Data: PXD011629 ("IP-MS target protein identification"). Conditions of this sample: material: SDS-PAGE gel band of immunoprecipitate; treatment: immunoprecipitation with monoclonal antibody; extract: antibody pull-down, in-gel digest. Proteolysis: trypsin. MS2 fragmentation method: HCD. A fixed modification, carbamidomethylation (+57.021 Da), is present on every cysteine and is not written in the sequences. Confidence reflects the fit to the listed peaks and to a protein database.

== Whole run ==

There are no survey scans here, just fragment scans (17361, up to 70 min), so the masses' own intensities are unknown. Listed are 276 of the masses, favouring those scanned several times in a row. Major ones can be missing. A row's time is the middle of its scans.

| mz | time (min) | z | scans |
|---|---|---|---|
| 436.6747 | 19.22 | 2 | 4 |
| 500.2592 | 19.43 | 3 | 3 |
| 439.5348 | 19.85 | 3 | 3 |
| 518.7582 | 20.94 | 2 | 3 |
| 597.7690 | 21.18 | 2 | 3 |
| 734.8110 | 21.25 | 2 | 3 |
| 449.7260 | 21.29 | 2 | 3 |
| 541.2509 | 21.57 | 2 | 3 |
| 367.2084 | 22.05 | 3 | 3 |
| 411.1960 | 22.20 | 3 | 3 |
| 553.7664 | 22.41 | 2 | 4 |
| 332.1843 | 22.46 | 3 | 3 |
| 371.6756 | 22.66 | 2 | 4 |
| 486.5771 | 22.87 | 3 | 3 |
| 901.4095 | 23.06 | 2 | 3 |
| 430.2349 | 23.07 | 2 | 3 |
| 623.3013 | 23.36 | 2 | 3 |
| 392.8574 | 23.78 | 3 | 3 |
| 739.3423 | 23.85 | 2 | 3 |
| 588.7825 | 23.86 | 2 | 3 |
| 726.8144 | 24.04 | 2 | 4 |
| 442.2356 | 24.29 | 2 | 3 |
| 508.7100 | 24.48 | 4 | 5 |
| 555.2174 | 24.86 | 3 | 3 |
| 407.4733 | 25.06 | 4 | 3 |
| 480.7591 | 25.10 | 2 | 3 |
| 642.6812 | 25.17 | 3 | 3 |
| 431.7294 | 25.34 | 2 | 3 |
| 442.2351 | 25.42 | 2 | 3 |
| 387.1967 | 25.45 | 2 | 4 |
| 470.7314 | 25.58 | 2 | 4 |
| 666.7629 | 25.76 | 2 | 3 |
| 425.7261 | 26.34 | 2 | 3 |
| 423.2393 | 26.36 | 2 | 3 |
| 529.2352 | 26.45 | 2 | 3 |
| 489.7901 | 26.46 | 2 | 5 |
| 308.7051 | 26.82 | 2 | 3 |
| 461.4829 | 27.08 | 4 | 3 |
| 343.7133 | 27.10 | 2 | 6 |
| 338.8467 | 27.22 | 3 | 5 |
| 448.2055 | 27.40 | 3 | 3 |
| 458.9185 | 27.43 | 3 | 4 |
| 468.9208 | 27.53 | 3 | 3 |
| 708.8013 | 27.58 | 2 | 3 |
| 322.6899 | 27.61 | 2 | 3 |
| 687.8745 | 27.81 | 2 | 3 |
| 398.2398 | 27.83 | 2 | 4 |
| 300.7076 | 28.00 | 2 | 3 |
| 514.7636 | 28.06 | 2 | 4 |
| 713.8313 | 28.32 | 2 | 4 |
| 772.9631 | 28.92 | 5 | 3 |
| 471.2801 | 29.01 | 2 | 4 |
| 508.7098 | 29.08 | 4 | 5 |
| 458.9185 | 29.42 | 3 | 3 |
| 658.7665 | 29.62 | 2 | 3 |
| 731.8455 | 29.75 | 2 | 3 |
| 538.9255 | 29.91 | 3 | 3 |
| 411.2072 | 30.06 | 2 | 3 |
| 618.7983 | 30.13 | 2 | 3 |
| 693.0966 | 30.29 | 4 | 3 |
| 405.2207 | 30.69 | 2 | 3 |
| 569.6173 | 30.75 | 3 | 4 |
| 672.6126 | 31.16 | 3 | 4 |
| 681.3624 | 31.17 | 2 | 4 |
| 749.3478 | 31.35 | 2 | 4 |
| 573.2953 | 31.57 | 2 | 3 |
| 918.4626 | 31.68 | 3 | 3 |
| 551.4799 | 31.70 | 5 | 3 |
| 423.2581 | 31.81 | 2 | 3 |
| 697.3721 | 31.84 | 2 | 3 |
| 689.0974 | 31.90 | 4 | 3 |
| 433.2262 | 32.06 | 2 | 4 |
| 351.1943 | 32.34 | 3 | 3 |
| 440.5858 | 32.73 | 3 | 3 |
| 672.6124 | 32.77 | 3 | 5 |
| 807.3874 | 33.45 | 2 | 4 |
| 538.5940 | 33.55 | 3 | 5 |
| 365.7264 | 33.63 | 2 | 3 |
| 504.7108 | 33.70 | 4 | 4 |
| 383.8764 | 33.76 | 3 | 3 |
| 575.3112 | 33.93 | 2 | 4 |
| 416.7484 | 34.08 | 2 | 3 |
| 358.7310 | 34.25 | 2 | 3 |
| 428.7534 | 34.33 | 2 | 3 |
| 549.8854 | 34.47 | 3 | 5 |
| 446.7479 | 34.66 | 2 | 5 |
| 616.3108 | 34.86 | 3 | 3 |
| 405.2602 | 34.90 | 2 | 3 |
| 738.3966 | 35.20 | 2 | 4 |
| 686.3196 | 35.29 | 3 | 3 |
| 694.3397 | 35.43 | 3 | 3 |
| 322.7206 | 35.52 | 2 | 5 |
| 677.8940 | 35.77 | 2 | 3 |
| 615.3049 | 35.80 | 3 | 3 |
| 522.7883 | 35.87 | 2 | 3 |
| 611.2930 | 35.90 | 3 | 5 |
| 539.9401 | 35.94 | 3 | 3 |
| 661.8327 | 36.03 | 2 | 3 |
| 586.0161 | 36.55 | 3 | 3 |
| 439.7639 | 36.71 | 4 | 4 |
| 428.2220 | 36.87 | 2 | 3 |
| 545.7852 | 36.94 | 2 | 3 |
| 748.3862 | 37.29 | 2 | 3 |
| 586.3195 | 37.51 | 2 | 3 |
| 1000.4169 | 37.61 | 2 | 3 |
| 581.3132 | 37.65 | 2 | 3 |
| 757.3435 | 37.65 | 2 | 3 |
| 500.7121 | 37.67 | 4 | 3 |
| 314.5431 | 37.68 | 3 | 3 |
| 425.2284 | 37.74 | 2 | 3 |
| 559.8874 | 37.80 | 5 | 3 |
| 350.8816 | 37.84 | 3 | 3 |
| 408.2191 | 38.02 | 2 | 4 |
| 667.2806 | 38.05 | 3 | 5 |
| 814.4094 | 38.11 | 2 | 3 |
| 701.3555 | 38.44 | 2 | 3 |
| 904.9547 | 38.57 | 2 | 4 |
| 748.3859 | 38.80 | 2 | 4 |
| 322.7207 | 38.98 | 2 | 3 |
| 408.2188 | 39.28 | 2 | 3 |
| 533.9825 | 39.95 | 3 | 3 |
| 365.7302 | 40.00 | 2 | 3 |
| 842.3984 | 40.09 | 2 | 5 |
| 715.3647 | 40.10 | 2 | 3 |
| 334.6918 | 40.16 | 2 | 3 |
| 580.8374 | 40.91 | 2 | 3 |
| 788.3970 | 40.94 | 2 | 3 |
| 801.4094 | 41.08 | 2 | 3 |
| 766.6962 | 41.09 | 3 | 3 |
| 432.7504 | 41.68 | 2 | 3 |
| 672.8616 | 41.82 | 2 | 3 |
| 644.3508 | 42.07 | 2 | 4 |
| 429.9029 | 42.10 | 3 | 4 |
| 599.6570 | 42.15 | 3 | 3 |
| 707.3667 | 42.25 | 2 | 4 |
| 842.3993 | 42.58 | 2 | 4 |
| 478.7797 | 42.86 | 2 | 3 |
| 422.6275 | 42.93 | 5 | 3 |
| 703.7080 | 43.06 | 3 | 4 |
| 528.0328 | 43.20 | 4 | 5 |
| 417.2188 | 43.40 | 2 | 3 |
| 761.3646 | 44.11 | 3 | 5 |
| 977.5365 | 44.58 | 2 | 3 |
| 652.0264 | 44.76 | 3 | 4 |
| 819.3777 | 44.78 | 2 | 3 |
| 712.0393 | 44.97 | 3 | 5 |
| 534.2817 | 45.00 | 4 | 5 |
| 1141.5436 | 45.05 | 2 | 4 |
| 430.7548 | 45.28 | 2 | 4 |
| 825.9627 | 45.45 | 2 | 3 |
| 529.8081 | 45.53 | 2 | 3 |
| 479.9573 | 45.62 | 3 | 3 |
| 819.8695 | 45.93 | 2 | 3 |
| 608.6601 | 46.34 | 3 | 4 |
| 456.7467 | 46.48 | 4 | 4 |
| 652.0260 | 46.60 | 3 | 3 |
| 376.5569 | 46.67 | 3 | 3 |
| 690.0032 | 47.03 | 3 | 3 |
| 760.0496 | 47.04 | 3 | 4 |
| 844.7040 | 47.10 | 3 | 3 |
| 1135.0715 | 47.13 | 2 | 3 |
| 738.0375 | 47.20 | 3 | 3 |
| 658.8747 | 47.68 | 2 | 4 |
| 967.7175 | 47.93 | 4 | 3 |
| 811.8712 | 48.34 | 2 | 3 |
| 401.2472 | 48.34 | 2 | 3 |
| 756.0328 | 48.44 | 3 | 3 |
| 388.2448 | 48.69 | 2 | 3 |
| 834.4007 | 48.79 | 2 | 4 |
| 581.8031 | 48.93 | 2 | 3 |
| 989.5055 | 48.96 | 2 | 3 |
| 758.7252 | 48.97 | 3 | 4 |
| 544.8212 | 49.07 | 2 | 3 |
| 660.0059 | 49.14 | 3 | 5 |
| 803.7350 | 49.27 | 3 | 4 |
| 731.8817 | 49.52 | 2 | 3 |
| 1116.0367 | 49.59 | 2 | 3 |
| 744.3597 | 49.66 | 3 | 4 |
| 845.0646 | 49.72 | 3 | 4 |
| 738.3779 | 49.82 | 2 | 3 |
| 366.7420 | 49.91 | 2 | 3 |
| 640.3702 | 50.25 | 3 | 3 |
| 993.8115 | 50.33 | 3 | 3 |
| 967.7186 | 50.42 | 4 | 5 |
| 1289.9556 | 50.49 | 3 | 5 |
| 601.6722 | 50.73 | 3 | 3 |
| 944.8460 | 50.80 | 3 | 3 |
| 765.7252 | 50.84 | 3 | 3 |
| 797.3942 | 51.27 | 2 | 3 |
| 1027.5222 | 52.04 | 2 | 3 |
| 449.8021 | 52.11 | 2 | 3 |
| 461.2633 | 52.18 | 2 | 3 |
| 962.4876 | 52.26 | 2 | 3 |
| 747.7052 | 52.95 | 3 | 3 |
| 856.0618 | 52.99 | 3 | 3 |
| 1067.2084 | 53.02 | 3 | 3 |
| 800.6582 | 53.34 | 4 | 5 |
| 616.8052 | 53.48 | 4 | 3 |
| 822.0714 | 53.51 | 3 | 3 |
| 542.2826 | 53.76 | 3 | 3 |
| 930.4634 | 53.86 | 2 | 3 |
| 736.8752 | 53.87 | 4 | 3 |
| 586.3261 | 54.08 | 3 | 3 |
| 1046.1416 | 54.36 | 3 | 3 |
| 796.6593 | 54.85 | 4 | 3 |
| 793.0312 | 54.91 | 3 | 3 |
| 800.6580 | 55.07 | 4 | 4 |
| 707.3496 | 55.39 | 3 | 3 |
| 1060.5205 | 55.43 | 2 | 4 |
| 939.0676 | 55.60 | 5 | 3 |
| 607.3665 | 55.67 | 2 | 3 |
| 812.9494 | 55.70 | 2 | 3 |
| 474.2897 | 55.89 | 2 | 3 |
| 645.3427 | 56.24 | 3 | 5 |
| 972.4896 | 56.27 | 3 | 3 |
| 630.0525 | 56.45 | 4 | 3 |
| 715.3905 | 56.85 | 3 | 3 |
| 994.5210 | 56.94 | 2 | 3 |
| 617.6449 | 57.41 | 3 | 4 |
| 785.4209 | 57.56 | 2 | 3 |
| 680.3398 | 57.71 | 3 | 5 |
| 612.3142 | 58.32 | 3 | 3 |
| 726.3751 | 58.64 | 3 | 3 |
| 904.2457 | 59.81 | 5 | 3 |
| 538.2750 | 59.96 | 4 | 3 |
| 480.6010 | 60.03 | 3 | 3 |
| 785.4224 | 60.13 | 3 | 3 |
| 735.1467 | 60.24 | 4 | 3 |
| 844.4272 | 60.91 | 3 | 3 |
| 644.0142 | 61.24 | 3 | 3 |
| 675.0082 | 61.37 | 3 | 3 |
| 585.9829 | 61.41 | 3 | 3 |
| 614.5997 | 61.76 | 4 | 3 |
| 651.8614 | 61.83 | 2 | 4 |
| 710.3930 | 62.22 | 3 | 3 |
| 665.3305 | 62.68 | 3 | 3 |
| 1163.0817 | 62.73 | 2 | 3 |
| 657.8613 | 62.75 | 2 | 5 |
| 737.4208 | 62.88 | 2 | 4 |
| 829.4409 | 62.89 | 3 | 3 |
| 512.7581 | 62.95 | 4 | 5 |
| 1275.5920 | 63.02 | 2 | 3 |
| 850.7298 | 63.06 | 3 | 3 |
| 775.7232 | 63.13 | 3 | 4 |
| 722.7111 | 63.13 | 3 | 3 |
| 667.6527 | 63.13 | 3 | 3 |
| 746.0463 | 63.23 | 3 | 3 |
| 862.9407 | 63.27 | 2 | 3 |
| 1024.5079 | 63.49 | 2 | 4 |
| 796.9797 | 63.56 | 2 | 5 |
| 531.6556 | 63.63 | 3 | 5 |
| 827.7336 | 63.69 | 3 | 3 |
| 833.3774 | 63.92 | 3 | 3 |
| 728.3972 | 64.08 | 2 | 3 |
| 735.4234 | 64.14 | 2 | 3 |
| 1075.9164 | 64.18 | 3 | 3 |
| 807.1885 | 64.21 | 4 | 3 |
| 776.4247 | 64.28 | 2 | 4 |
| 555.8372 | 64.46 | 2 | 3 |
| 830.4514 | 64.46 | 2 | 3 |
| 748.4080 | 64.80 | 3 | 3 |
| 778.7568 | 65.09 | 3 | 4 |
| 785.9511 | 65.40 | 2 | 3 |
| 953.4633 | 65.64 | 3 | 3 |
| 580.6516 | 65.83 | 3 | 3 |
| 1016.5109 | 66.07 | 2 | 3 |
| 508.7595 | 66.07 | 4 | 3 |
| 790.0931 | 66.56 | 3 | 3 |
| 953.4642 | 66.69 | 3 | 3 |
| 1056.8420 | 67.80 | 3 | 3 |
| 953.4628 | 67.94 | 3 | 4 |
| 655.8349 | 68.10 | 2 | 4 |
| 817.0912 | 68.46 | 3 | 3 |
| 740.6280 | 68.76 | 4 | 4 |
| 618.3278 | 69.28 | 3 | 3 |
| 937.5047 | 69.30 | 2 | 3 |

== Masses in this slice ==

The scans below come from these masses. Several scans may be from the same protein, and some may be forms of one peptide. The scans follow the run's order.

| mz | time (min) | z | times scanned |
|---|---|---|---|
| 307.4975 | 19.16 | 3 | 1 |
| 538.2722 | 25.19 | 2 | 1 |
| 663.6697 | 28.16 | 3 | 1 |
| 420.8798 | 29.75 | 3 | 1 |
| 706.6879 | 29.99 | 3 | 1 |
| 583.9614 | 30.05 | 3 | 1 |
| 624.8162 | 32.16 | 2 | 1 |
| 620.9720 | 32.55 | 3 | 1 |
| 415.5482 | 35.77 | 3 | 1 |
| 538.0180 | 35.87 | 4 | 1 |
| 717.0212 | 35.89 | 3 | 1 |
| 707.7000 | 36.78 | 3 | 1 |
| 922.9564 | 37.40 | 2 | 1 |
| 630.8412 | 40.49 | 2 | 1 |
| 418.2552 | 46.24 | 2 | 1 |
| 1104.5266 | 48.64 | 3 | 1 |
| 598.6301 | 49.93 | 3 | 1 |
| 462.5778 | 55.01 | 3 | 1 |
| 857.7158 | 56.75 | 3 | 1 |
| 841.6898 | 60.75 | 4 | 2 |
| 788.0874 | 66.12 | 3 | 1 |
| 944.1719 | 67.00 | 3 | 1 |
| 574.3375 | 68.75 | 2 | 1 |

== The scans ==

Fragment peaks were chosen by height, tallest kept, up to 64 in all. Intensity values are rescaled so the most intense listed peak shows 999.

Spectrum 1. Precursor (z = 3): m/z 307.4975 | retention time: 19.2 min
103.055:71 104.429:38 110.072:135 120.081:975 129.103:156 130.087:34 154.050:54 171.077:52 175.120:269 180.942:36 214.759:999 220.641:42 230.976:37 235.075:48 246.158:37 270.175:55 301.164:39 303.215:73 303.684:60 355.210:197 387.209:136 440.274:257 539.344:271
Candidate: FSM(+15.99)VHKR
ID confidence: confident, 99%
Source protein: BOS complex subunit NCLN (NCLN, Q969V3, Homo sapiens)
Fragment annotation: y_1 at 175.12, y_2 at 303.22, y_3 at 440.27, y_3 2+ at 220.64, y_4 at 539.34, y_4 2+ at 270.18, y_6 2+ at 387.21, y_6-CH4SO 2+ at 355.21, int(SM(+15.99)) at 235.08, H immonium at 110.07, F immonium at 120.08

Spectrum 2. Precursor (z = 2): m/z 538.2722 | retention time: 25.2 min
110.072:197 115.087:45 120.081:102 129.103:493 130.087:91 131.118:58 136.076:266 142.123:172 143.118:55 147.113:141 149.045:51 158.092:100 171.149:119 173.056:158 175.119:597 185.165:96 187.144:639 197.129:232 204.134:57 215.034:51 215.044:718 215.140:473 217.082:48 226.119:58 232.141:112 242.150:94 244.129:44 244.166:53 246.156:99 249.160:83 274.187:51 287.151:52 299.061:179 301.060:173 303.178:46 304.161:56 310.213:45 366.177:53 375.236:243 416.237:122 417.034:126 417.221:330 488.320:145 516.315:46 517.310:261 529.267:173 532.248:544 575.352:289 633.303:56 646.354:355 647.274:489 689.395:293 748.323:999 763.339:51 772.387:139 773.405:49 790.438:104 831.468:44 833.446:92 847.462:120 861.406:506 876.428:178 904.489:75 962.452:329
Candidate: LTLSEDNQR
ID confidence: confident, 99%
Source protein: Ribosome-binding protein 1b isoform X1 (rrbp1b, A0AC58IEV4, Danio rerio)
Fragment annotation: y_1 at 175.12, y_2 at 303.18, y_3 at 417.22, y_4 at 532.25, y_6 at 748.32, y_7 at 861.41, y_8 at 962.45, b_2 at 215.14, y_1-NH3 at 158.09, b_2-H2O at 197.13, b_3-H2O at 310.21, a_2 at 187.14, precursor-H2O 2+ at 529.27, int(SE) at 217.08

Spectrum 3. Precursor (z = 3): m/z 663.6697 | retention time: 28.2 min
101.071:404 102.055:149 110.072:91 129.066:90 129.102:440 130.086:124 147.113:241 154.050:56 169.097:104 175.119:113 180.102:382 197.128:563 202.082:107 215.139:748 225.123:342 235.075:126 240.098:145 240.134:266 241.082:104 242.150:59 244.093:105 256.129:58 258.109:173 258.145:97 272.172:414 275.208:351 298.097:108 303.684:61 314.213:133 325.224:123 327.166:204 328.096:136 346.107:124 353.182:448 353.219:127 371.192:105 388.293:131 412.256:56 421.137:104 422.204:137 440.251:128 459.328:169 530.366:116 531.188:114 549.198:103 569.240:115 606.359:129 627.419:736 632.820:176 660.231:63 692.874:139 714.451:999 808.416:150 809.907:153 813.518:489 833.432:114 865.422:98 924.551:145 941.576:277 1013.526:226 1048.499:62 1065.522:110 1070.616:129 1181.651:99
Candidate: ELQSM(+15.99)ADQEQVSPAAIKK
ID confidence: confident, 98%
Source protein: Pyrroline-5-carboxylate reductase 1, mitochondrial (PYCR1, P32322, Homo sapiens)
Fragment annotation: y_1 at 147.11, y_2 at 275.21, y_3 at 388.29, y_4 at 459.33, y_5 at 530.37, y_6 at 627.42, y_6 2+ at 314.21, y_7 at 714.45, y_8 at 813.52, y_9 at 941.58, y_10 at 1070.62, y_13 2+ at 692.87, y_15 2+ at 809.91, b_3 at 371.19, y_1-H2O at 129.10, y_1-NH3 at 130.09, y_9-NH3 at 924.55, y_11-NH3 at 1181.65, y_16-NH3 2+ at 865.42, b_2-H2O at 225.12, b_3-H2O at 353.18, a_1 at 102.06, a_2 at 215.14, int(PA) at 169.10, int(SM(+15.99)) at 235.08, int(QE-H2O) at 240.10, int(PAA) at 240.13, int(LQ) at 242.15, int(DQ) at 244.09, int(SPA) at 256.13, int(QE) at 258.11, int(SPAA) at 327.17, int(PAAI) at 353.22, int(SM(+15.99)AD) at 421.14, Q immonium at 101.07

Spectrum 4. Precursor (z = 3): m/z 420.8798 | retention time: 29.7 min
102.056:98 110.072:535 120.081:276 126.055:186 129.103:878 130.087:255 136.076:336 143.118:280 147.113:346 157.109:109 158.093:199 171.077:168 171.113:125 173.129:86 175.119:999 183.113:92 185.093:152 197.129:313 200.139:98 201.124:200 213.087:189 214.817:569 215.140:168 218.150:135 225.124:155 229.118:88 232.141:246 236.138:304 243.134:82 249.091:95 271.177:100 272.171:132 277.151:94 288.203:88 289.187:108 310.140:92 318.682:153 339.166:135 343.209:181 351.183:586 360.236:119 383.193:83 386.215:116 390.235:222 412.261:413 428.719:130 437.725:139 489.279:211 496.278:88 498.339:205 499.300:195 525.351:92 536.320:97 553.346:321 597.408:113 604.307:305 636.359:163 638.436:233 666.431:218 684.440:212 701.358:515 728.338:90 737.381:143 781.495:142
Candidate: M(+15.99)EIGLPDEKGR
ID confidence: confident, 99%
Source protein: Vesicle-fusing ATPase (NSF, P46459, Homo sapiens)
Fragment annotation: y_1 at 175.12, y_2 at 232.14, y_3 at 360.24, y_4 at 489.28, y_5 at 604.31, y_6 at 701.36, y_6 2+ at 351.18, y_1-H2O at 157.11, y_1-NH3 at 158.09, y_3-NH3 at 343.21, y_4-H2O 2+ at 236.14, b_2-CH4SO at 213.09, b_4-CH4SO at 383.19, b_5-CH4SO at 496.28, a_2 at 249.09, E immonium at 102.06

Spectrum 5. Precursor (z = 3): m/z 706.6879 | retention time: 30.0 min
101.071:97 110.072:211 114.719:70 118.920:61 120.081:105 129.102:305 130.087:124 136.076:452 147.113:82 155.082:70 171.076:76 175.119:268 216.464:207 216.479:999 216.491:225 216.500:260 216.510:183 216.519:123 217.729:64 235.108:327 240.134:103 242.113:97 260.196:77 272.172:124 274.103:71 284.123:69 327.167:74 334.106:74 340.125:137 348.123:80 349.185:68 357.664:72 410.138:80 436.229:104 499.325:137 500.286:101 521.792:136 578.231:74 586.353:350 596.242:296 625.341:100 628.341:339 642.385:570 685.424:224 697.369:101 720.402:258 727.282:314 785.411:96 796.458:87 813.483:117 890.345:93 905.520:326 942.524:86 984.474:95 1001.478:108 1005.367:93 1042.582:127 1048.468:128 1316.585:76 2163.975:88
Candidate: TRELQSM(+15.99)ADQEQVSPAAIK
ID confidence: confident, 99%
Source protein: Pyrroline-5-carboxylate reductase 1, mitochondrial (PYCR1, P32322, Homo sapiens)
Fragment annotation: y_1 at 147.11, y_2 at 260.20, y_5 at 499.33, y_6 at 586.35, y_7 at 685.42, y_8 at 813.48, y_9 at 942.52, b_4 at 500.29, b_5 at 628.34, b_9 at 1048.47, y_1-H2O at 129.10, y_1-NH3 at 130.09, y_8-NH3 at 796.46, b_6-H2O at 697.37, b_6-H2O 2+ at 349.19, b_9-CH4SO at 984.47, int(PAA) at 240.13, int(SPAA) at 327.17, int(M(+15.99)AD) at 334.11, Q immonium at 101.07

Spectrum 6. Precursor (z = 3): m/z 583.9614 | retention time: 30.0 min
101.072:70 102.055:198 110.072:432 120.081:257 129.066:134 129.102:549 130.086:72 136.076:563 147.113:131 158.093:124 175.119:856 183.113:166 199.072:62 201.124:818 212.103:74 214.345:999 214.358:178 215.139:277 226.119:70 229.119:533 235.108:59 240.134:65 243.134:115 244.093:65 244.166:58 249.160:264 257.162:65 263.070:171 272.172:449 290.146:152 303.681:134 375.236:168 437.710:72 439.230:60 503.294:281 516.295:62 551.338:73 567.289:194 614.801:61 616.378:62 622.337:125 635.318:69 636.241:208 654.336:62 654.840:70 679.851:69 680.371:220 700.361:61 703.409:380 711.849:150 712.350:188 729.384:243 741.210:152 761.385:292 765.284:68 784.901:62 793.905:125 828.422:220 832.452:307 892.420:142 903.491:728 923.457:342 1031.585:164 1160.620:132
Candidate: VEVDM(+15.99)EKAESLQVTR
ID confidence: confident, 99%
Source protein: Vesicle-fusing ATPase (NSF, P46459, Homo sapiens)
Fragment annotation: y_1 at 175.12, y_3 at 375.24, y_4 at 503.29, y_5 at 616.38, y_6 at 703.41, y_7 at 832.45, y_8 at 903.49, y_9 at 1031.59, y_9 2+ at 516.30, y_10 at 1160.62, y_11 2+ at 654.34, y_12 2+ at 711.85, y_13 2+ at 761.39, b_2 at 229.12, y_1-NH3 at 158.09, y_11-CH4SO 2+ at 622.34, y_12-CH4SO 2+ at 679.85, y_13-CH4SO 2+ at 729.38, a_2 at 201.12, Q immonium at 101.07, E immonium at 102.06, y_11 2+ M+1 at 654.84, y_12 2+ M+1 at 712.35

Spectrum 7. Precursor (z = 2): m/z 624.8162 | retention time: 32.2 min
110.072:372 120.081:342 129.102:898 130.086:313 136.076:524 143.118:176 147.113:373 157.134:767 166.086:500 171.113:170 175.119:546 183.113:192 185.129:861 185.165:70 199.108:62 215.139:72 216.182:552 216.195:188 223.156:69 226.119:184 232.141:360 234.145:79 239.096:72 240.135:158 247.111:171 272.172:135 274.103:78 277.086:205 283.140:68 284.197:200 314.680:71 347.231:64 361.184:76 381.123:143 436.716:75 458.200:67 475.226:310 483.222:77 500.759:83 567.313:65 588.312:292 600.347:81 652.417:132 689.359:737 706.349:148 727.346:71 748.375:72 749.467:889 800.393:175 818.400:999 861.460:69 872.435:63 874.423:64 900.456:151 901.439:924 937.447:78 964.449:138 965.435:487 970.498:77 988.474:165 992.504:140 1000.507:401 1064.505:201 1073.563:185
Candidate: ALVM(+15.99)ETLNEGR
ID confidence: confident, 99%
Source protein: RUS family member 1 (RUSF1, Q96GQ5, Homo sapiens)
Fragment annotation: y_1 at 175.12, y_2 at 232.14, y_3 at 361.18, y_4 at 475.23, y_5 at 588.31, y_6 at 689.36, y_7 at 818.40, y_8 at 965.44, y_8 2+ at 483.22, y_9 at 1064.51, b_2 at 185.13, b_3 at 284.20, y_4-NH3 at 458.20, y_7-H2O at 800.39, y_8-CH4SO at 901.44, y_9-CH4SO at 1000.51, a_2 at 157.13

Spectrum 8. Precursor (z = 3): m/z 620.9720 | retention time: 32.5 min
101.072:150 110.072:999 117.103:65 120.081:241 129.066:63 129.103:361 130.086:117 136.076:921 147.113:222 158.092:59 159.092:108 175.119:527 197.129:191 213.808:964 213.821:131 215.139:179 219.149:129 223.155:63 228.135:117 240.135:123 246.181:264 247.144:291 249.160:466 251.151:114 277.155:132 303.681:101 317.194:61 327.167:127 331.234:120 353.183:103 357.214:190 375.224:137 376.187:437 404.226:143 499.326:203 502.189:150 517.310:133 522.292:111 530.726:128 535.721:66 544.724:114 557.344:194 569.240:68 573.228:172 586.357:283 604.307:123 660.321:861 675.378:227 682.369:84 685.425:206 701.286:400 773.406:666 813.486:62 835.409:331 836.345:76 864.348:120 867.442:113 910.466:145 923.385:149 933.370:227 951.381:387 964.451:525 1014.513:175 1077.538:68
Relative to scan 3, the neutral mass is about 128.09 Da lighter. The peaks in common include that scan's y_1. Moved by the same mass: that scan's y_4 to 331.23 (y_3 here), y_6 to 499.33 (y_5 here), y_7 to 586.36 (y_6 here), y_8 to 685.43 (y_7 here), y_9 to 813.49 (y_8 here).
Candidate: ELQSM(+15.99)ADQEQVSPAAIK
ID confidence: probable, 90%
Source protein: Pyrroline-5-carboxylate reductase 1, mitochondrial (PYCR1, P32322, Homo sapiens)
Fragment annotation: y_1 at 147.11, y_3 at 331.23, y_5 at 499.33, y_6 at 586.36, y_7 at 685.43, y_8 at 813.49, y_1-H2O at 129.10, y_1-NH3 at 130.09, b_3-H2O at 353.18, a_2 at 215.14, Q immonium at 101.07
Apparently also in the isolation window: YLECSALTQR/2 at m/z 620.80, with y_1 at 175.12, b_2 at 277.16, y_3 at 404.23, y_4 at 517.31, y_6 at 675.38, y_7 at 835.41, y_8 at 964.45, y_9 at 1077.54

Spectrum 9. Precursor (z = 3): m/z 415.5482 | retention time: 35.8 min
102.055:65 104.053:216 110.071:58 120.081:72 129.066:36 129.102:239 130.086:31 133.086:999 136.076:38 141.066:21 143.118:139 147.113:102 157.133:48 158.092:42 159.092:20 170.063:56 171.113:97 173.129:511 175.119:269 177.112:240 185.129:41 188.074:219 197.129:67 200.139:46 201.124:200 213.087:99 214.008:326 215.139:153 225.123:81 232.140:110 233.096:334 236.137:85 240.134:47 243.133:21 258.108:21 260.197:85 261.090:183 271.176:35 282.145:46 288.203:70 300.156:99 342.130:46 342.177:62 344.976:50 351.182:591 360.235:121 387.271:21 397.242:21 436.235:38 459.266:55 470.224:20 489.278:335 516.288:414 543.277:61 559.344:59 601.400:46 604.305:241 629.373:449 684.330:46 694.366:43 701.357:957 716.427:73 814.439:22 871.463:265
Compared with scan 4, this peptide measures about 15.99 Da lighter. Shared peaks include scan 4's y_1, y_2, y_3, y_4, y_5, y_6 and y_6 2+.
Candidate: MEIGLPDEKGR
ID confidence: confident, 99%
Source protein: Vesicle-fusing ATPase (NSF, P46459, Homo sapiens)
Fragment annotation: y_1 at 175.12, y_2 at 232.14, y_3 at 360.24, y_4 at 489.28, y_5 at 604.31, y_6 at 701.36, y_6 2+ at 351.18, y_7 at 814.44, y_8 at 871.46, y_8 2+ at 436.24, b_2 at 261.09, y_1-NH3 at 158.09, y_4-H2O 2+ at 236.14, y_6-NH3 at 684.33, y_6-H2O 2+ at 342.18, a_2 at 233.10, int(IG-CO) at 143.12, int(IG) at 171.11, int(PD) at 213.09, int(EI-CO) at 215.14, int(EI-H2O) at 225.12, int(EI) at 243.13, int(EIG-H2O) at 282.15, int(EIG) at 300.16, int(PDE) at 342.13, int(PDEK) at 470.22, E immonium at 102.06, M immonium at 104.05

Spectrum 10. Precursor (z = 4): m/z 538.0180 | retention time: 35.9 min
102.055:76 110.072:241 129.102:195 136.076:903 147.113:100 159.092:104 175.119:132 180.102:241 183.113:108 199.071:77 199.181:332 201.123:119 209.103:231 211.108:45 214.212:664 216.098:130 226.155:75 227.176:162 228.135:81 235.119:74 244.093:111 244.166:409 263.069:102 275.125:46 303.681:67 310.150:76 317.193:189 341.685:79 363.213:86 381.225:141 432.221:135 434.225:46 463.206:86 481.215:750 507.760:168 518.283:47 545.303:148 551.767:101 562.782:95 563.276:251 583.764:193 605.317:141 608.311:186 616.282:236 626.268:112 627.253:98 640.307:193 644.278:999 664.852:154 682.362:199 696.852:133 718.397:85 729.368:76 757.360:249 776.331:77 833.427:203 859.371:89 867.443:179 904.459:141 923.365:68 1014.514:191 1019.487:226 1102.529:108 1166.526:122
Candidate: HATGNYIIIM(+15.99)DADLSHHPK
ID confidence: confident, 99%
Source protein: Dolichol-phosphate mannosyltransferase subunit 1 (DPM1, O60762, Homo sapiens)
Fragment annotation: y_1 at 147.11, y_2 at 244.17, y_3 at 381.23, y_4 at 518.28, y_5 at 605.32, y_6 at 718.40, y_7 at 833.43, y_8 at 904.46, y_9 at 1019.49, y_10 at 1166.53, y_10 2+ at 583.76, y_11 2+ at 640.31, y_12 2+ at 696.85, b_2 at 209.10, b_3 at 310.15, b_5 at 481.22, b_6 at 644.28, b_7 at 757.36, y_1-H2O at 129.10, y_2-H2O at 226.16, y_3-H2O at 363.21, y_10-CH4SO at 1102.53, y_10-CH4SO 2+ at 551.77, y_11-CH4SO 2+ at 608.31, y_12-CH4SO 2+ at 664.85, b_5-H2O at 463.21, b_6-H2O at 626.27, b_6-NH3 at 627.25, a_6 at 616.28, a_7 at 729.37, int(LS-H2O) at 183.11, int(II-CO) at 199.18, int(LS) at 201.12, int(II) at 227.18, int(HP) at 235.12, int(M(+15.99)D) at 263.07, int(HH) at 275.13, H immonium at 110.07, Y immonium at 136.08
Apparently also in the isolation window: NEEVQFGQHLDAAR/3 at m/z 538.59, with y_1 at 175.12, b_2 at 244.09, y_3 at 317.19, y_4 at 432.22, y_5 at 545.30, y_6 at 682.36, y_8 at 867.44, y_9 at 1014.51

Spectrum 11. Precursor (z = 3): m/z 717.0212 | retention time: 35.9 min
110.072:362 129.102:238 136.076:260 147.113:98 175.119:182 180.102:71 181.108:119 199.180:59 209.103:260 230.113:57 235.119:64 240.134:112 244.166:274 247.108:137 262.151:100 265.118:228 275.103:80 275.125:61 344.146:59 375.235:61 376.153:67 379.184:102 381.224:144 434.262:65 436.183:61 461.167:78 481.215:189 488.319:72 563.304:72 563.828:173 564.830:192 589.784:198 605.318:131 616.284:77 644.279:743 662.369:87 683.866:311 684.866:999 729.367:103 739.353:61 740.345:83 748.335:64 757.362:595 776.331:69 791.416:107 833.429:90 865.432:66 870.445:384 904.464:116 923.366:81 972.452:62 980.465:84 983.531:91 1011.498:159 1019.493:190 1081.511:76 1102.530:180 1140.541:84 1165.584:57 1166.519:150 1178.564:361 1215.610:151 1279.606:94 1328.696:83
Same neutral mass as scan 10, in a different charge state and at about the same time. Shared peaks include that scan's y_1, y_2, y_3, y_5, y_7, y_8, y_9 and y_10.
Candidate: HATGNYIIIM(+15.99)DADLSHHPK
ID confidence: confident, 99%
Source protein: Dolichol-phosphate mannosyltransferase subunit 1 (DPM1, O60762, Homo sapiens)
Fragment annotation: y_1 at 147.11, y_2 at 244.17, y_3 at 381.22, y_5 at 605.32, y_7 at 833.43, y_8 at 904.46, y_9 at 1019.49, y_10 at 1166.52, y_11 at 1279.61, b_2 at 209.10, b_5 at 481.22, b_6 at 644.28, b_7 at 757.36, b_7 2+ at 379.18, b_8 at 870.45, b_9 at 983.53, y_1-H2O at 129.10, y_10-CH4SO at 1102.53, y_11-CH4SO at 1215.61, y_12-CH4SO at 1328.70, b_7-H2O at 739.35, a_2 at 181.11, a_6 at 616.28, a_7 at 729.37, int(ATG) at 230.11, int(HP) at 235.12, int(HH) at 275.13, int(IM(+15.99)D) at 376.15, int(TGNY) at 436.18, H immonium at 110.07, Y immonium at 136.08

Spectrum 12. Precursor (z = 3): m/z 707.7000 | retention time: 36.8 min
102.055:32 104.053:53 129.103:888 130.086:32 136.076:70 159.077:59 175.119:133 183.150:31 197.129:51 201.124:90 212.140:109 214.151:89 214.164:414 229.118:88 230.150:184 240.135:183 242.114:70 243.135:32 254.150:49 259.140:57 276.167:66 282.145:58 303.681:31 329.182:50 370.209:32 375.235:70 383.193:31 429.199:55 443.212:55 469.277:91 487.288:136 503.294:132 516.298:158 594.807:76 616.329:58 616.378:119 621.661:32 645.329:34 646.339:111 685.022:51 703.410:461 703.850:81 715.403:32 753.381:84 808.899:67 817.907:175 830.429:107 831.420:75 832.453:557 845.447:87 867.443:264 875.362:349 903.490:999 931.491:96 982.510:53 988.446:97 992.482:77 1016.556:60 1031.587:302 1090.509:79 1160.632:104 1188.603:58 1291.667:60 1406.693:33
Against scan 6, the neutral mass is about 371.22 Da heavier. Shared peaks include that scan's y_4, y_5, y_6, y_7, y_8, y_9, y_9 2+ and y_10.
Candidate: ASTKVEVDMEKAESLQVTR
ID confidence: confident, 99%
Source protein: Vesicle-fusing ATPase (NSF, P46459, Homo sapiens)
Fragment annotation: y_1 at 175.12, y_2 at 276.17, y_3 at 375.24, y_4 at 503.29, y_5 at 616.38, y_6 at 703.41, y_7 at 832.45, y_8 at 903.49, y_9 at 1031.59, y_9 2+ at 516.30, y_10 at 1160.63, y_11 at 1291.67, y_11 2+ at 646.34, y_12 at 1406.69, y_12 2+ at 703.85, y_13 2+ at 753.38, y_14 2+ at 817.91, y_15 2+ at 867.44, y_16 2+ at 931.49, b_2 at 159.08, b_5 at 487.29, b_6 at 616.33, b_7 at 715.40, b_8 at 830.43, b_10 at 1090.51, b_12 2+ at 645.33, y_2-NH3 at 259.14, y_14-H2O 2+ at 808.90, b_3-H2O at 242.11, b_4-H2O at 370.21, b_5-H2O at 469.28, int(SL) at 201.12, int(TK-H2O) at 212.14, int(VE) at 229.12, int(TK) at 230.15, int(EKA) at 329.18, int(VEVD) at 443.21, E immonium at 102.06, M immonium at 104.05

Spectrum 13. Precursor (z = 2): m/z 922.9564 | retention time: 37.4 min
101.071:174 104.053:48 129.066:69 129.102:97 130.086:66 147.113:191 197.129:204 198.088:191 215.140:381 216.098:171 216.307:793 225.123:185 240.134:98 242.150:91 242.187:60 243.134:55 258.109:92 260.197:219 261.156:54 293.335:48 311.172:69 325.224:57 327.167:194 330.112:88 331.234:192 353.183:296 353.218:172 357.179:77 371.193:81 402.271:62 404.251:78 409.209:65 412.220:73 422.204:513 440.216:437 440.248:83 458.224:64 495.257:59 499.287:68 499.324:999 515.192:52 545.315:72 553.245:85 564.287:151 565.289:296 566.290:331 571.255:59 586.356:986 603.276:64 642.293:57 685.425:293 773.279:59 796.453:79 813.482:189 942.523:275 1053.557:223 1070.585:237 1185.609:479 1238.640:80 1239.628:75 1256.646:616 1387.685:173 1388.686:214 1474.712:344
Against scan 8, the neutral mass is about 16.00 Da lighter. Shared peaks include that scan's y_1, y_3, y_5, y_6, y_7 and y_8.
Candidate: ELQSMADQEQVSPAAIK
ID confidence: confident, 99%
Source protein: Pyrroline-5-carboxylate reductase 1, mitochondrial (PYCR1, P32322, Homo sapiens)
Fragment annotation: y_1 at 147.11, y_2 at 260.20, y_3 at 331.23, y_4 at 402.27, y_5 at 499.32, y_6 at 586.36, y_7 at 685.43, y_8 at 813.48, y_9 at 942.52, y_10 at 1070.59, y_11 at 1185.61, y_12 at 1256.65, y_13 at 1387.69, y_14 at 1474.71, b_2 at 243.13, b_3 at 371.19, b_4 at 458.22, y_1-H2O at 129.10, y_1-NH3 at 130.09, y_2-H2O at 242.19, y_8-NH3 at 796.45, y_10-NH3 at 1053.56, y_12-H2O at 1238.64, y_12-NH3 at 1239.63, b_2-H2O at 225.12, b_3-H2O at 353.18, b_4-H2O at 440.22, b_5-H2O at 571.26, b_6-H2O at 642.29, a_2 at 215.14, int(QS-H2O) at 198.09, int(QS) at 216.10, int(PAA) at 240.13, int(LQ) at 242.15, int(QE) at 258.11, int(SPAA) at 327.17, int(PAAI) at 353.22, int(EQV) at 357.18, int(QVSP) at 412.22, Q immonium at 101.07, M immonium at 104.05, y_13 M+1 at 1388.69

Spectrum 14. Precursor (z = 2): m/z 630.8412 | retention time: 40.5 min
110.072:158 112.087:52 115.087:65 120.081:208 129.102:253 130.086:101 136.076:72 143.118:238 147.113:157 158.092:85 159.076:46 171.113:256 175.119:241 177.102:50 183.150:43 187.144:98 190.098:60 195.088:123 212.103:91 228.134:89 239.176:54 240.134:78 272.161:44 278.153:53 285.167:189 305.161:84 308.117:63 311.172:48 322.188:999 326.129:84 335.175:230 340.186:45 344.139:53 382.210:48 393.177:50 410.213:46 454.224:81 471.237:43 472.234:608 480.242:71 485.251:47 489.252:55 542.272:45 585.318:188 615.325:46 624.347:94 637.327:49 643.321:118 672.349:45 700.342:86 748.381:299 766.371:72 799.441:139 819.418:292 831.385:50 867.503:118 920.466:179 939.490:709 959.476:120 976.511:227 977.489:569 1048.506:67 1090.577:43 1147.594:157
Candidate: LGLGTAYIHGMK
ID confidence: confident, 99%
Source protein: Dolichol-phosphate mannosyltransferase subunit 1 (DPM1, O60762, Homo sapiens)
Fragment annotation: y_1 at 147.11, y_2 at 278.15, y_3 at 335.18, y_4 at 472.23, y_5 at 585.32, y_6 at 748.38, y_7 at 819.42, y_7 2+ at 410.21, y_8 at 920.47, y_9 at 977.49, y_9 2+ at 489.25, y_10 at 1090.58, y_11 at 1147.59, b_2 at 171.11, y_1-H2O at 129.10, y_1-NH3 at 130.09, y_4-H2O at 454.22, y_9-H2O at 959.48, y_9-H2O 2+ at 480.24, a_2 at 143.12, int(GT) at 159.08, int(HG) at 195.09, int(GLG) at 228.13, int(LGT) at 272.16, int(HGM) at 326.13, int(GTAY) at 393.18, int(YIHG) at 471.24, int(AYIH) at 485.25, H immonium at 110.07, Y immonium at 136.08

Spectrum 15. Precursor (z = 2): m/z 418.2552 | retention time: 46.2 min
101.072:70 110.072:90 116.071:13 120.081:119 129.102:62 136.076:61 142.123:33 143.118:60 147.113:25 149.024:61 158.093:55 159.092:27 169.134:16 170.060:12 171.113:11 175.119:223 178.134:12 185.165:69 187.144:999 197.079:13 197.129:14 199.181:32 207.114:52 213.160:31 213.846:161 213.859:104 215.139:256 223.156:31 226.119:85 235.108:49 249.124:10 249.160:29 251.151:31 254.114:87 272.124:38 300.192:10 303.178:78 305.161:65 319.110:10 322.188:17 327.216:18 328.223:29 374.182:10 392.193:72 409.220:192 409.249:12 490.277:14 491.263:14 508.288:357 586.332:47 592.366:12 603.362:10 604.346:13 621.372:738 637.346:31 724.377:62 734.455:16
Candidate: TLLVFSR
ID confidence: probable, 85%
Alternative assignments: TLLVSFR [unlikely, 5%]; TILVFSR [unlikely, 5%]
Source protein: BRISC and BRCA1-A complex member 1 (babam1, Q6AXK4, Danio rerio)
Fragment annotation (first sequence): y_1 at 175.12, y_3 at 409.22, y_4 at 508.29, y_5 at 621.37, y_6 at 734.46, b_2 at 215.14, b_3 at 328.22, y_1-NH3 at 158.09, y_3-NH3 at 392.19, y_4-H2O at 490.28, y_4-NH3 at 491.26, y_5-H2O at 603.36, y_5-NH3 at 604.35, b_2-H2O at 197.13, a_2 at 187.14, precursor-H2O 2+ at 409.25, int(LV-CO) at 185.17, int(FS-CO) at 207.11, int(LV) at 213.16, int(FS) at 235.11, F immonium at 120.08

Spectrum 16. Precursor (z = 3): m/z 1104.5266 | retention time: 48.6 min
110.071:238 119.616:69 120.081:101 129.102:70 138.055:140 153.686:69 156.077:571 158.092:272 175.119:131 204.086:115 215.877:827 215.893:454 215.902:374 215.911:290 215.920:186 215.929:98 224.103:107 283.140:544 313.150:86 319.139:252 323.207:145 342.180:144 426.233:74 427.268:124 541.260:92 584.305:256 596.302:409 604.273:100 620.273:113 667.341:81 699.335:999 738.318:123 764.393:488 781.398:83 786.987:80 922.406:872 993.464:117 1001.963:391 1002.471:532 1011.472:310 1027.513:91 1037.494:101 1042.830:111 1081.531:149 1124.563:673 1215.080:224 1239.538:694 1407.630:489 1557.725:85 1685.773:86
Candidate: NAPPFLEDPSQLPPKDGTPAPGYPSYQQYH
ID confidence: probable, 90%
Source protein: Mitochondrial import inner membrane translocase subunit Tim17-B (TIMM17B, O60830, Homo sapiens)
Fragment annotation: y_1 at 156.08, y_2 at 319.14, y_3 2+ at 224.10, y_5 at 738.32, y_7 at 922.41, y_10 at 1239.54, y_10 2+ at 620.27, y_12 at 1407.63, y_18 2+ at 1001.96, y_28 3+ at 1042.83, b_3 at 283.14, a_2 at 158.09, int(PSQ) at 313.15, int(PPK) at 323.21, int(PPF) at 342.18, int(PSQL) at 426.23, int(PPFLE) at 584.31, int(PPKDGT) at 596.30, int(PSYQQ) at 604.27, int(PPFLED) at 699.34, H immonium at 110.07, F immonium at 120.08, y_18 2+ M+1 at 1002.47

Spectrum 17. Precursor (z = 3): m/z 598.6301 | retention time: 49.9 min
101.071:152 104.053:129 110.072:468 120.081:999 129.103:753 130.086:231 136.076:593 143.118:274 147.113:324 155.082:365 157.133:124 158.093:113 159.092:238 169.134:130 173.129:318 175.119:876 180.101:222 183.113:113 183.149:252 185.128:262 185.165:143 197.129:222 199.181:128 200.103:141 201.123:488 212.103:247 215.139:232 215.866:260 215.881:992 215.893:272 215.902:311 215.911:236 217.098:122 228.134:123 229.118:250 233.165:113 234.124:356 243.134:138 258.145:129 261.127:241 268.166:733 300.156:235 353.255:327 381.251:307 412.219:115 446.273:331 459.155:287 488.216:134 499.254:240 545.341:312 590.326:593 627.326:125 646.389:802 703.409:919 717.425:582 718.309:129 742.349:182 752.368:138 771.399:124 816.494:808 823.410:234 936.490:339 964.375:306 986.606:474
Candidate: IM(+15.99)ASSPDMDLATVSALR
ID confidence: confident, 99%
Source protein: Pyrroline-5-carboxylate reductase 1, mitochondrial (PYCR1, P32322, Homo sapiens)
Fragment annotation: y_1 at 175.12, y_4 at 446.27, y_5 at 545.34, y_6 at 646.39, y_7 at 717.43, b_2 at 261.13, b_7 at 718.31, b_9 at 964.38, y_1-NH3 at 158.09, b_2-CH4SO at 197.13, b_3-CH4SO at 268.17, b_5-H2O at 488.22, M immonium at 104.05

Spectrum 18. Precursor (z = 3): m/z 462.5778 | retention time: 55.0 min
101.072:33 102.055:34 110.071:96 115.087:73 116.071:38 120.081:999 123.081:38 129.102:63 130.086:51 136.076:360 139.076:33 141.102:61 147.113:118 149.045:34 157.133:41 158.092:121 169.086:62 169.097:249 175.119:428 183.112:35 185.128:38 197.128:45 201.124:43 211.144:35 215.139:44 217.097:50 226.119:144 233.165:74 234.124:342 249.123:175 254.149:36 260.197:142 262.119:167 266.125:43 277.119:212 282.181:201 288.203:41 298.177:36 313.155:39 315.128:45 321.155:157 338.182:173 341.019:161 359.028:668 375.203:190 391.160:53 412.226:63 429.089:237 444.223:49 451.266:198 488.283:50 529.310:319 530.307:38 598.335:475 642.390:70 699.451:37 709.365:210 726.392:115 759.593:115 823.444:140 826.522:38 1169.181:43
Candidate: NFLSTPQFLYR
ID confidence: confident, 99%
Source protein: Derlin-1 (DERL1, Q9BUN8, Homo sapiens)
Fragment annotation: y_1 at 175.12, y_2 at 338.18, y_3 at 451.27, y_4 at 598.34, y_5 at 726.39, y_6 at 823.44, y_6 2+ at 412.23, b_2 at 262.12, b_3 at 375.20, y_1-NH3 at 158.09, y_2-NH3 at 321.16, y_5-NH3 at 709.37, b_4-H2O at 444.22, a_2 at 234.12, int(LS-H2O) at 183.11, int(LS) at 201.12, int(PQ) at 226.12, Q immonium at 101.07, F immonium at 120.08, Y immonium at 136.08

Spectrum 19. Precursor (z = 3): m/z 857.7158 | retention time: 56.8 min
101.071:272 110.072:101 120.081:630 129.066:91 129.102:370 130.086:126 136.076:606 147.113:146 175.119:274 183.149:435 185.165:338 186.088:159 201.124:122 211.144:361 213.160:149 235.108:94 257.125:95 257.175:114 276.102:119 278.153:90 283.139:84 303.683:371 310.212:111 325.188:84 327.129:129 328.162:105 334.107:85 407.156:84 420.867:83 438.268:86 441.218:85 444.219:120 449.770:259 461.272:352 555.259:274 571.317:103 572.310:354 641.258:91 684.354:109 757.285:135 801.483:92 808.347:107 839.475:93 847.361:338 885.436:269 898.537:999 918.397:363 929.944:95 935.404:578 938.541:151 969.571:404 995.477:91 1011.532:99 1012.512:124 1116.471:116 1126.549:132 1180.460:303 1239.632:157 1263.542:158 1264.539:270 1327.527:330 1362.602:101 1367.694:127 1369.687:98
Candidate: GAQAM(+15.99)QFGQPLVFDM(+15.99)AYENYMK
ID confidence: confident, 99%
Source protein: tRNA methyltransferase 10 homolog C (TRMT10C, Q7L0Y3, Homo sapiens)
Fragment annotation: y_1 at 147.11, y_2 at 278.15, y_3 at 441.22, y_4 at 555.26, y_6 at 847.36, y_7 at 918.40, y_9 at 1180.46, y_10 at 1327.53, b_2 at 129.07, b_3 at 257.13, b_4 at 328.16, b_9 at 935.40, y_1-H2O at 129.10, y_1-NH3 at 130.09, y_9-CH4SO at 1116.47, y_10-CH4SO at 1263.54, y_11-CH4SO at 1362.60, a_2 at 101.07, int(GQP) at 283.14, int(PLV) at 310.21, int(DM(+15.99)A) at 334.11, int(YEN) at 407.16, int(QPLV) at 438.27, int(PLVFD) at 572.31, F immonium at 120.08, Y immonium at 136.08

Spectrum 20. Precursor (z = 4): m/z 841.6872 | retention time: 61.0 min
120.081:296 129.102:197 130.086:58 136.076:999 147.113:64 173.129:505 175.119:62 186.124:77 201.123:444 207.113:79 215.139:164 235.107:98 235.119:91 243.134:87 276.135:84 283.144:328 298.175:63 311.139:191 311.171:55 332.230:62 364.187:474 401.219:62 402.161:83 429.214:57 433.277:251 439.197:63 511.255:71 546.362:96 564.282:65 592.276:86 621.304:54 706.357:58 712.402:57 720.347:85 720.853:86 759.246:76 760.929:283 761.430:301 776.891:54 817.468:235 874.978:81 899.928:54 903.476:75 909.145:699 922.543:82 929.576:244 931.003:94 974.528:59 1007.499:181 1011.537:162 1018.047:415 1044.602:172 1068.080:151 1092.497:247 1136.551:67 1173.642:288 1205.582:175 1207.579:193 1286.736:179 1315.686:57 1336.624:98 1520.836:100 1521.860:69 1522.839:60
Candidate: SIYFQPPSFYVSAQDLPHIEN(+0.98)GGVAVLTGKK
ID confidence: confident, 99%
Source protein: Apoptosis-inducing factor 1, mitochondrial (AIFM1, O95831, Homo sapiens)
Fragment annotation: y_1 at 147.11, y_3 at 332.23, y_4 at 433.28, y_5 at 546.36, y_10 at 929.58, y_11 at 1044.60, y_12 at 1173.64, y_13 at 1286.74, y_14 2+ at 712.40, y_15 at 1520.84, y_15 2+ at 760.93, y_16 2+ at 817.47, y_17 2+ at 874.98, y_19 2+ at 974.53, y_20 2+ at 1018.05, y_26 3+ at 909.15, b_2 at 201.12, b_3 at 364.19, b_4 at 511.26, y_1-H2O at 129.10, y_1-NH3 at 130.09, b_5-H2O at 621.30, a_2 at 173.13, int(GK) at 186.12, int(SF-CO) at 207.11, int(LT) at 215.14, int(SF) at 235.11, int(PH) at 235.12, int(IE) at 243.13, int(FQ) at 276.14, int(YF-CO) at 283.14, int(YF) at 311.14, int(SAQD) at 402.16, int(PPSF) at 429.21, int(YFQ) at 439.20, int(PPSFY) at 592.28, F immonium at 120.08, Y immonium at 136.08, y_15 2+ M+1 at 761.43

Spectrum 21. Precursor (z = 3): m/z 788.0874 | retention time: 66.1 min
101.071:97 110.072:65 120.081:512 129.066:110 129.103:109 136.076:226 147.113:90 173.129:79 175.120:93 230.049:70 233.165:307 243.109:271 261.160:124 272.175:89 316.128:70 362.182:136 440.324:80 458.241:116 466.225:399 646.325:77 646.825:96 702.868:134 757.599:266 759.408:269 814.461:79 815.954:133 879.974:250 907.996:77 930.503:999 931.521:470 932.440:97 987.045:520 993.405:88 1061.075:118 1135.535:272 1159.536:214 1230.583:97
Candidate: GANFLTQILLRPGAS(+27.99)DLTGSFR
ID confidence: unlikely, 35%
Alternative assignments: GANFLTQILLRPGASDLTGS(+27.99)FR [unlikely, 30%]; GANFLTQILLRPGASDLT(+27.99)GSFR [unlikely, 15%]; none of these [unlikely, 20%]
Source protein: Dolichol-phosphate mannosyltransferase subunit 1 (DPM1, O60762, Homo sapiens)
Fragment annotation (first sequence): y_1 at 175.12, y_11 at 1135.54, y_12 2+ at 646.33, y_13 2+ at 702.87, y_14 2+ at 759.41, y_15 2+ at 815.95, y_16 2+ at 879.97, y_17 2+ at 930.50, y_18 2+ at 987.05, b_2 at 129.07, b_3 at 243.11, a_2 at 101.07, int(FL-CO) at 233.17, int(FL) at 261.16, F immonium at 120.08, y_12 2+ M+1 at 646.83

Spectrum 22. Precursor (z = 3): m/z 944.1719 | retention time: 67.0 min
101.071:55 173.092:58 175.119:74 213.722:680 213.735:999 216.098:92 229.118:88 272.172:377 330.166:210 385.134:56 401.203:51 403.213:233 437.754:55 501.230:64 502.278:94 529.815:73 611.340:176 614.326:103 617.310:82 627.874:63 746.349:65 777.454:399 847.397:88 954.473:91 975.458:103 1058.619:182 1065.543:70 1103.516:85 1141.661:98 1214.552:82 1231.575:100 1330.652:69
Candidate: IPVPSSPVPIATIDLVQQQTEDVMPR
ID confidence: confident, 99%
Source protein: Major facilitator superfamily domain-containing protein 6 (MFSD6, Q6ZSS7, Homo sapiens)
Fragment annotation: y_1 at 175.12, y_2 at 272.17, y_3 at 403.21, y_4 at 502.28, y_5 at 617.31, y_6 at 746.35, y_7 at 847.40, y_8 at 975.46, y_9 at 1103.52, y_10 at 1231.58, y_11 at 1330.65, b_8 at 777.45, b_11 at 1058.62, y_10-NH3 at 1214.55, b_12-H2O at 1141.66, int(AT) at 173.09, int(ID) at 229.12, int(TID) at 330.17, int(ATID) at 401.20, int(PIATID) at 611.34, Q immonium at 101.07

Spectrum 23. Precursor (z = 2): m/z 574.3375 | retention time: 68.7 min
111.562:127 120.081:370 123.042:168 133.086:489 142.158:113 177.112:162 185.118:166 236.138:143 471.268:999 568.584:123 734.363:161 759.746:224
Candidate: LRNSRFLGGK
ID confidence: possible, 60%
Alternative assignments: none of these [possible, 40%]
Source protein: Anion exchange protein 3 (Slc4a3, A0A096X8J7, Danio rerio), if the peptide is right
Fragment annotation: b_4 at 471.27, F immonium at 120.08

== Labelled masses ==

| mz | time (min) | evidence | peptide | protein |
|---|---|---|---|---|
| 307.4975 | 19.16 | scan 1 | FSM(+15.99)VHKR | NCLN |
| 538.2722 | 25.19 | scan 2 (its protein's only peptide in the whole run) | LTLSEDNQR | rrbp1b (rests on one peptide) |
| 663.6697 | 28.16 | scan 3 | ELQSM(+15.99)ADQEQVSPAAIKK | PYCR1 |
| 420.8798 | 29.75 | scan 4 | M(+15.99)EIGLPDEKGR | NSF |
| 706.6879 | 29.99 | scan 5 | TRELQSM(+15.99)ADQEQVSPAAIK | PYCR1 |
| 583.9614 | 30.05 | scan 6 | VEVDM(+15.99)EKAESLQVTR | NSF |
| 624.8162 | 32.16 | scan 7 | ALVM(+15.99)ETLNEGR | RUSF1 |
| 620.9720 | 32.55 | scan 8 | ELQSM(+15.99)ADQEQVSPAAIK | PYCR1 |
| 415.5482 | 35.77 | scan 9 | MEIGLPDEKGR | NSF |
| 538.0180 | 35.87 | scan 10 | HATGNYIIIM(+15.99)DADLSHHPK | DPM1 |
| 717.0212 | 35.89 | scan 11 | HATGNYIIIM(+15.99)DADLSHHPK | DPM1 |
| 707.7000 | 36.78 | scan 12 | ASTKVEVDMEKAESLQVTR | NSF |
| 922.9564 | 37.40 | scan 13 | ELQSMADQEQVSPAAIK | PYCR1 |
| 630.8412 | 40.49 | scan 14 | LGLGTAYIHGMK | DPM1 |
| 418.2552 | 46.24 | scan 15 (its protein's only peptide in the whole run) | TLLVFSR | babam1 (rests on one peptide) |
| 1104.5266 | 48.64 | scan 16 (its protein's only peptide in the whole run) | NAPPFLEDPSQLPPKDGTPAPGYPSYQQYH | TIMM17B (rests on one peptide) |
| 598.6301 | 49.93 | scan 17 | IM(+15.99)ASSPDMDLATVSALR | PYCR1 |
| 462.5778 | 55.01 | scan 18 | NFLSTPQFLYR | DERL1 |
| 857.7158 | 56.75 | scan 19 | GAQAM(+15.99)QFGQPLVFDM(+15.99)AYENYMK | TRMT10C |
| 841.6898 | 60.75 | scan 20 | SIYFQPPSFYVSAQDLPHIEN(+0.98)GGVAVLTGKK | AIFM1 |
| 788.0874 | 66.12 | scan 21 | GANFLTQILLRPGAS(+27.99)DLTGSFR (site uncertain) | DPM1 |
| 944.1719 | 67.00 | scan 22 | IPVPSSPVPIATIDLVQQQTEDVMPR | MFSD6 |
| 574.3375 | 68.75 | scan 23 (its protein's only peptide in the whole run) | LRNSRFLGGK (uncertain) | Slc4a3, if the peptide is right (rests on one peptide) |

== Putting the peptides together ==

- Scans 3, 5, 8, 13 and 17: 4 peptides of Pyrroline-5-carboxylate reductase 1, mitochondrial (PYCR1, P32322, Homo sapiens). These scans cover residues 30-46 and 265-284 of its 319 residues.
- Scans 4, 6, 9 and 12: 3 peptides of Vesicle-fusing ATPase (NSF, P46459, Homo sapiens). These scans cover residues 393-403 and 459-477 of its 744 residues.
- Scans 10, 11, 14 and 21: 3 peptides of Dolichol-phosphate mannosyltransferase subunit 1 (DPM1, O60762, Homo sapiens). These scans cover residues 96-126 and 167-188 of its 260 residues.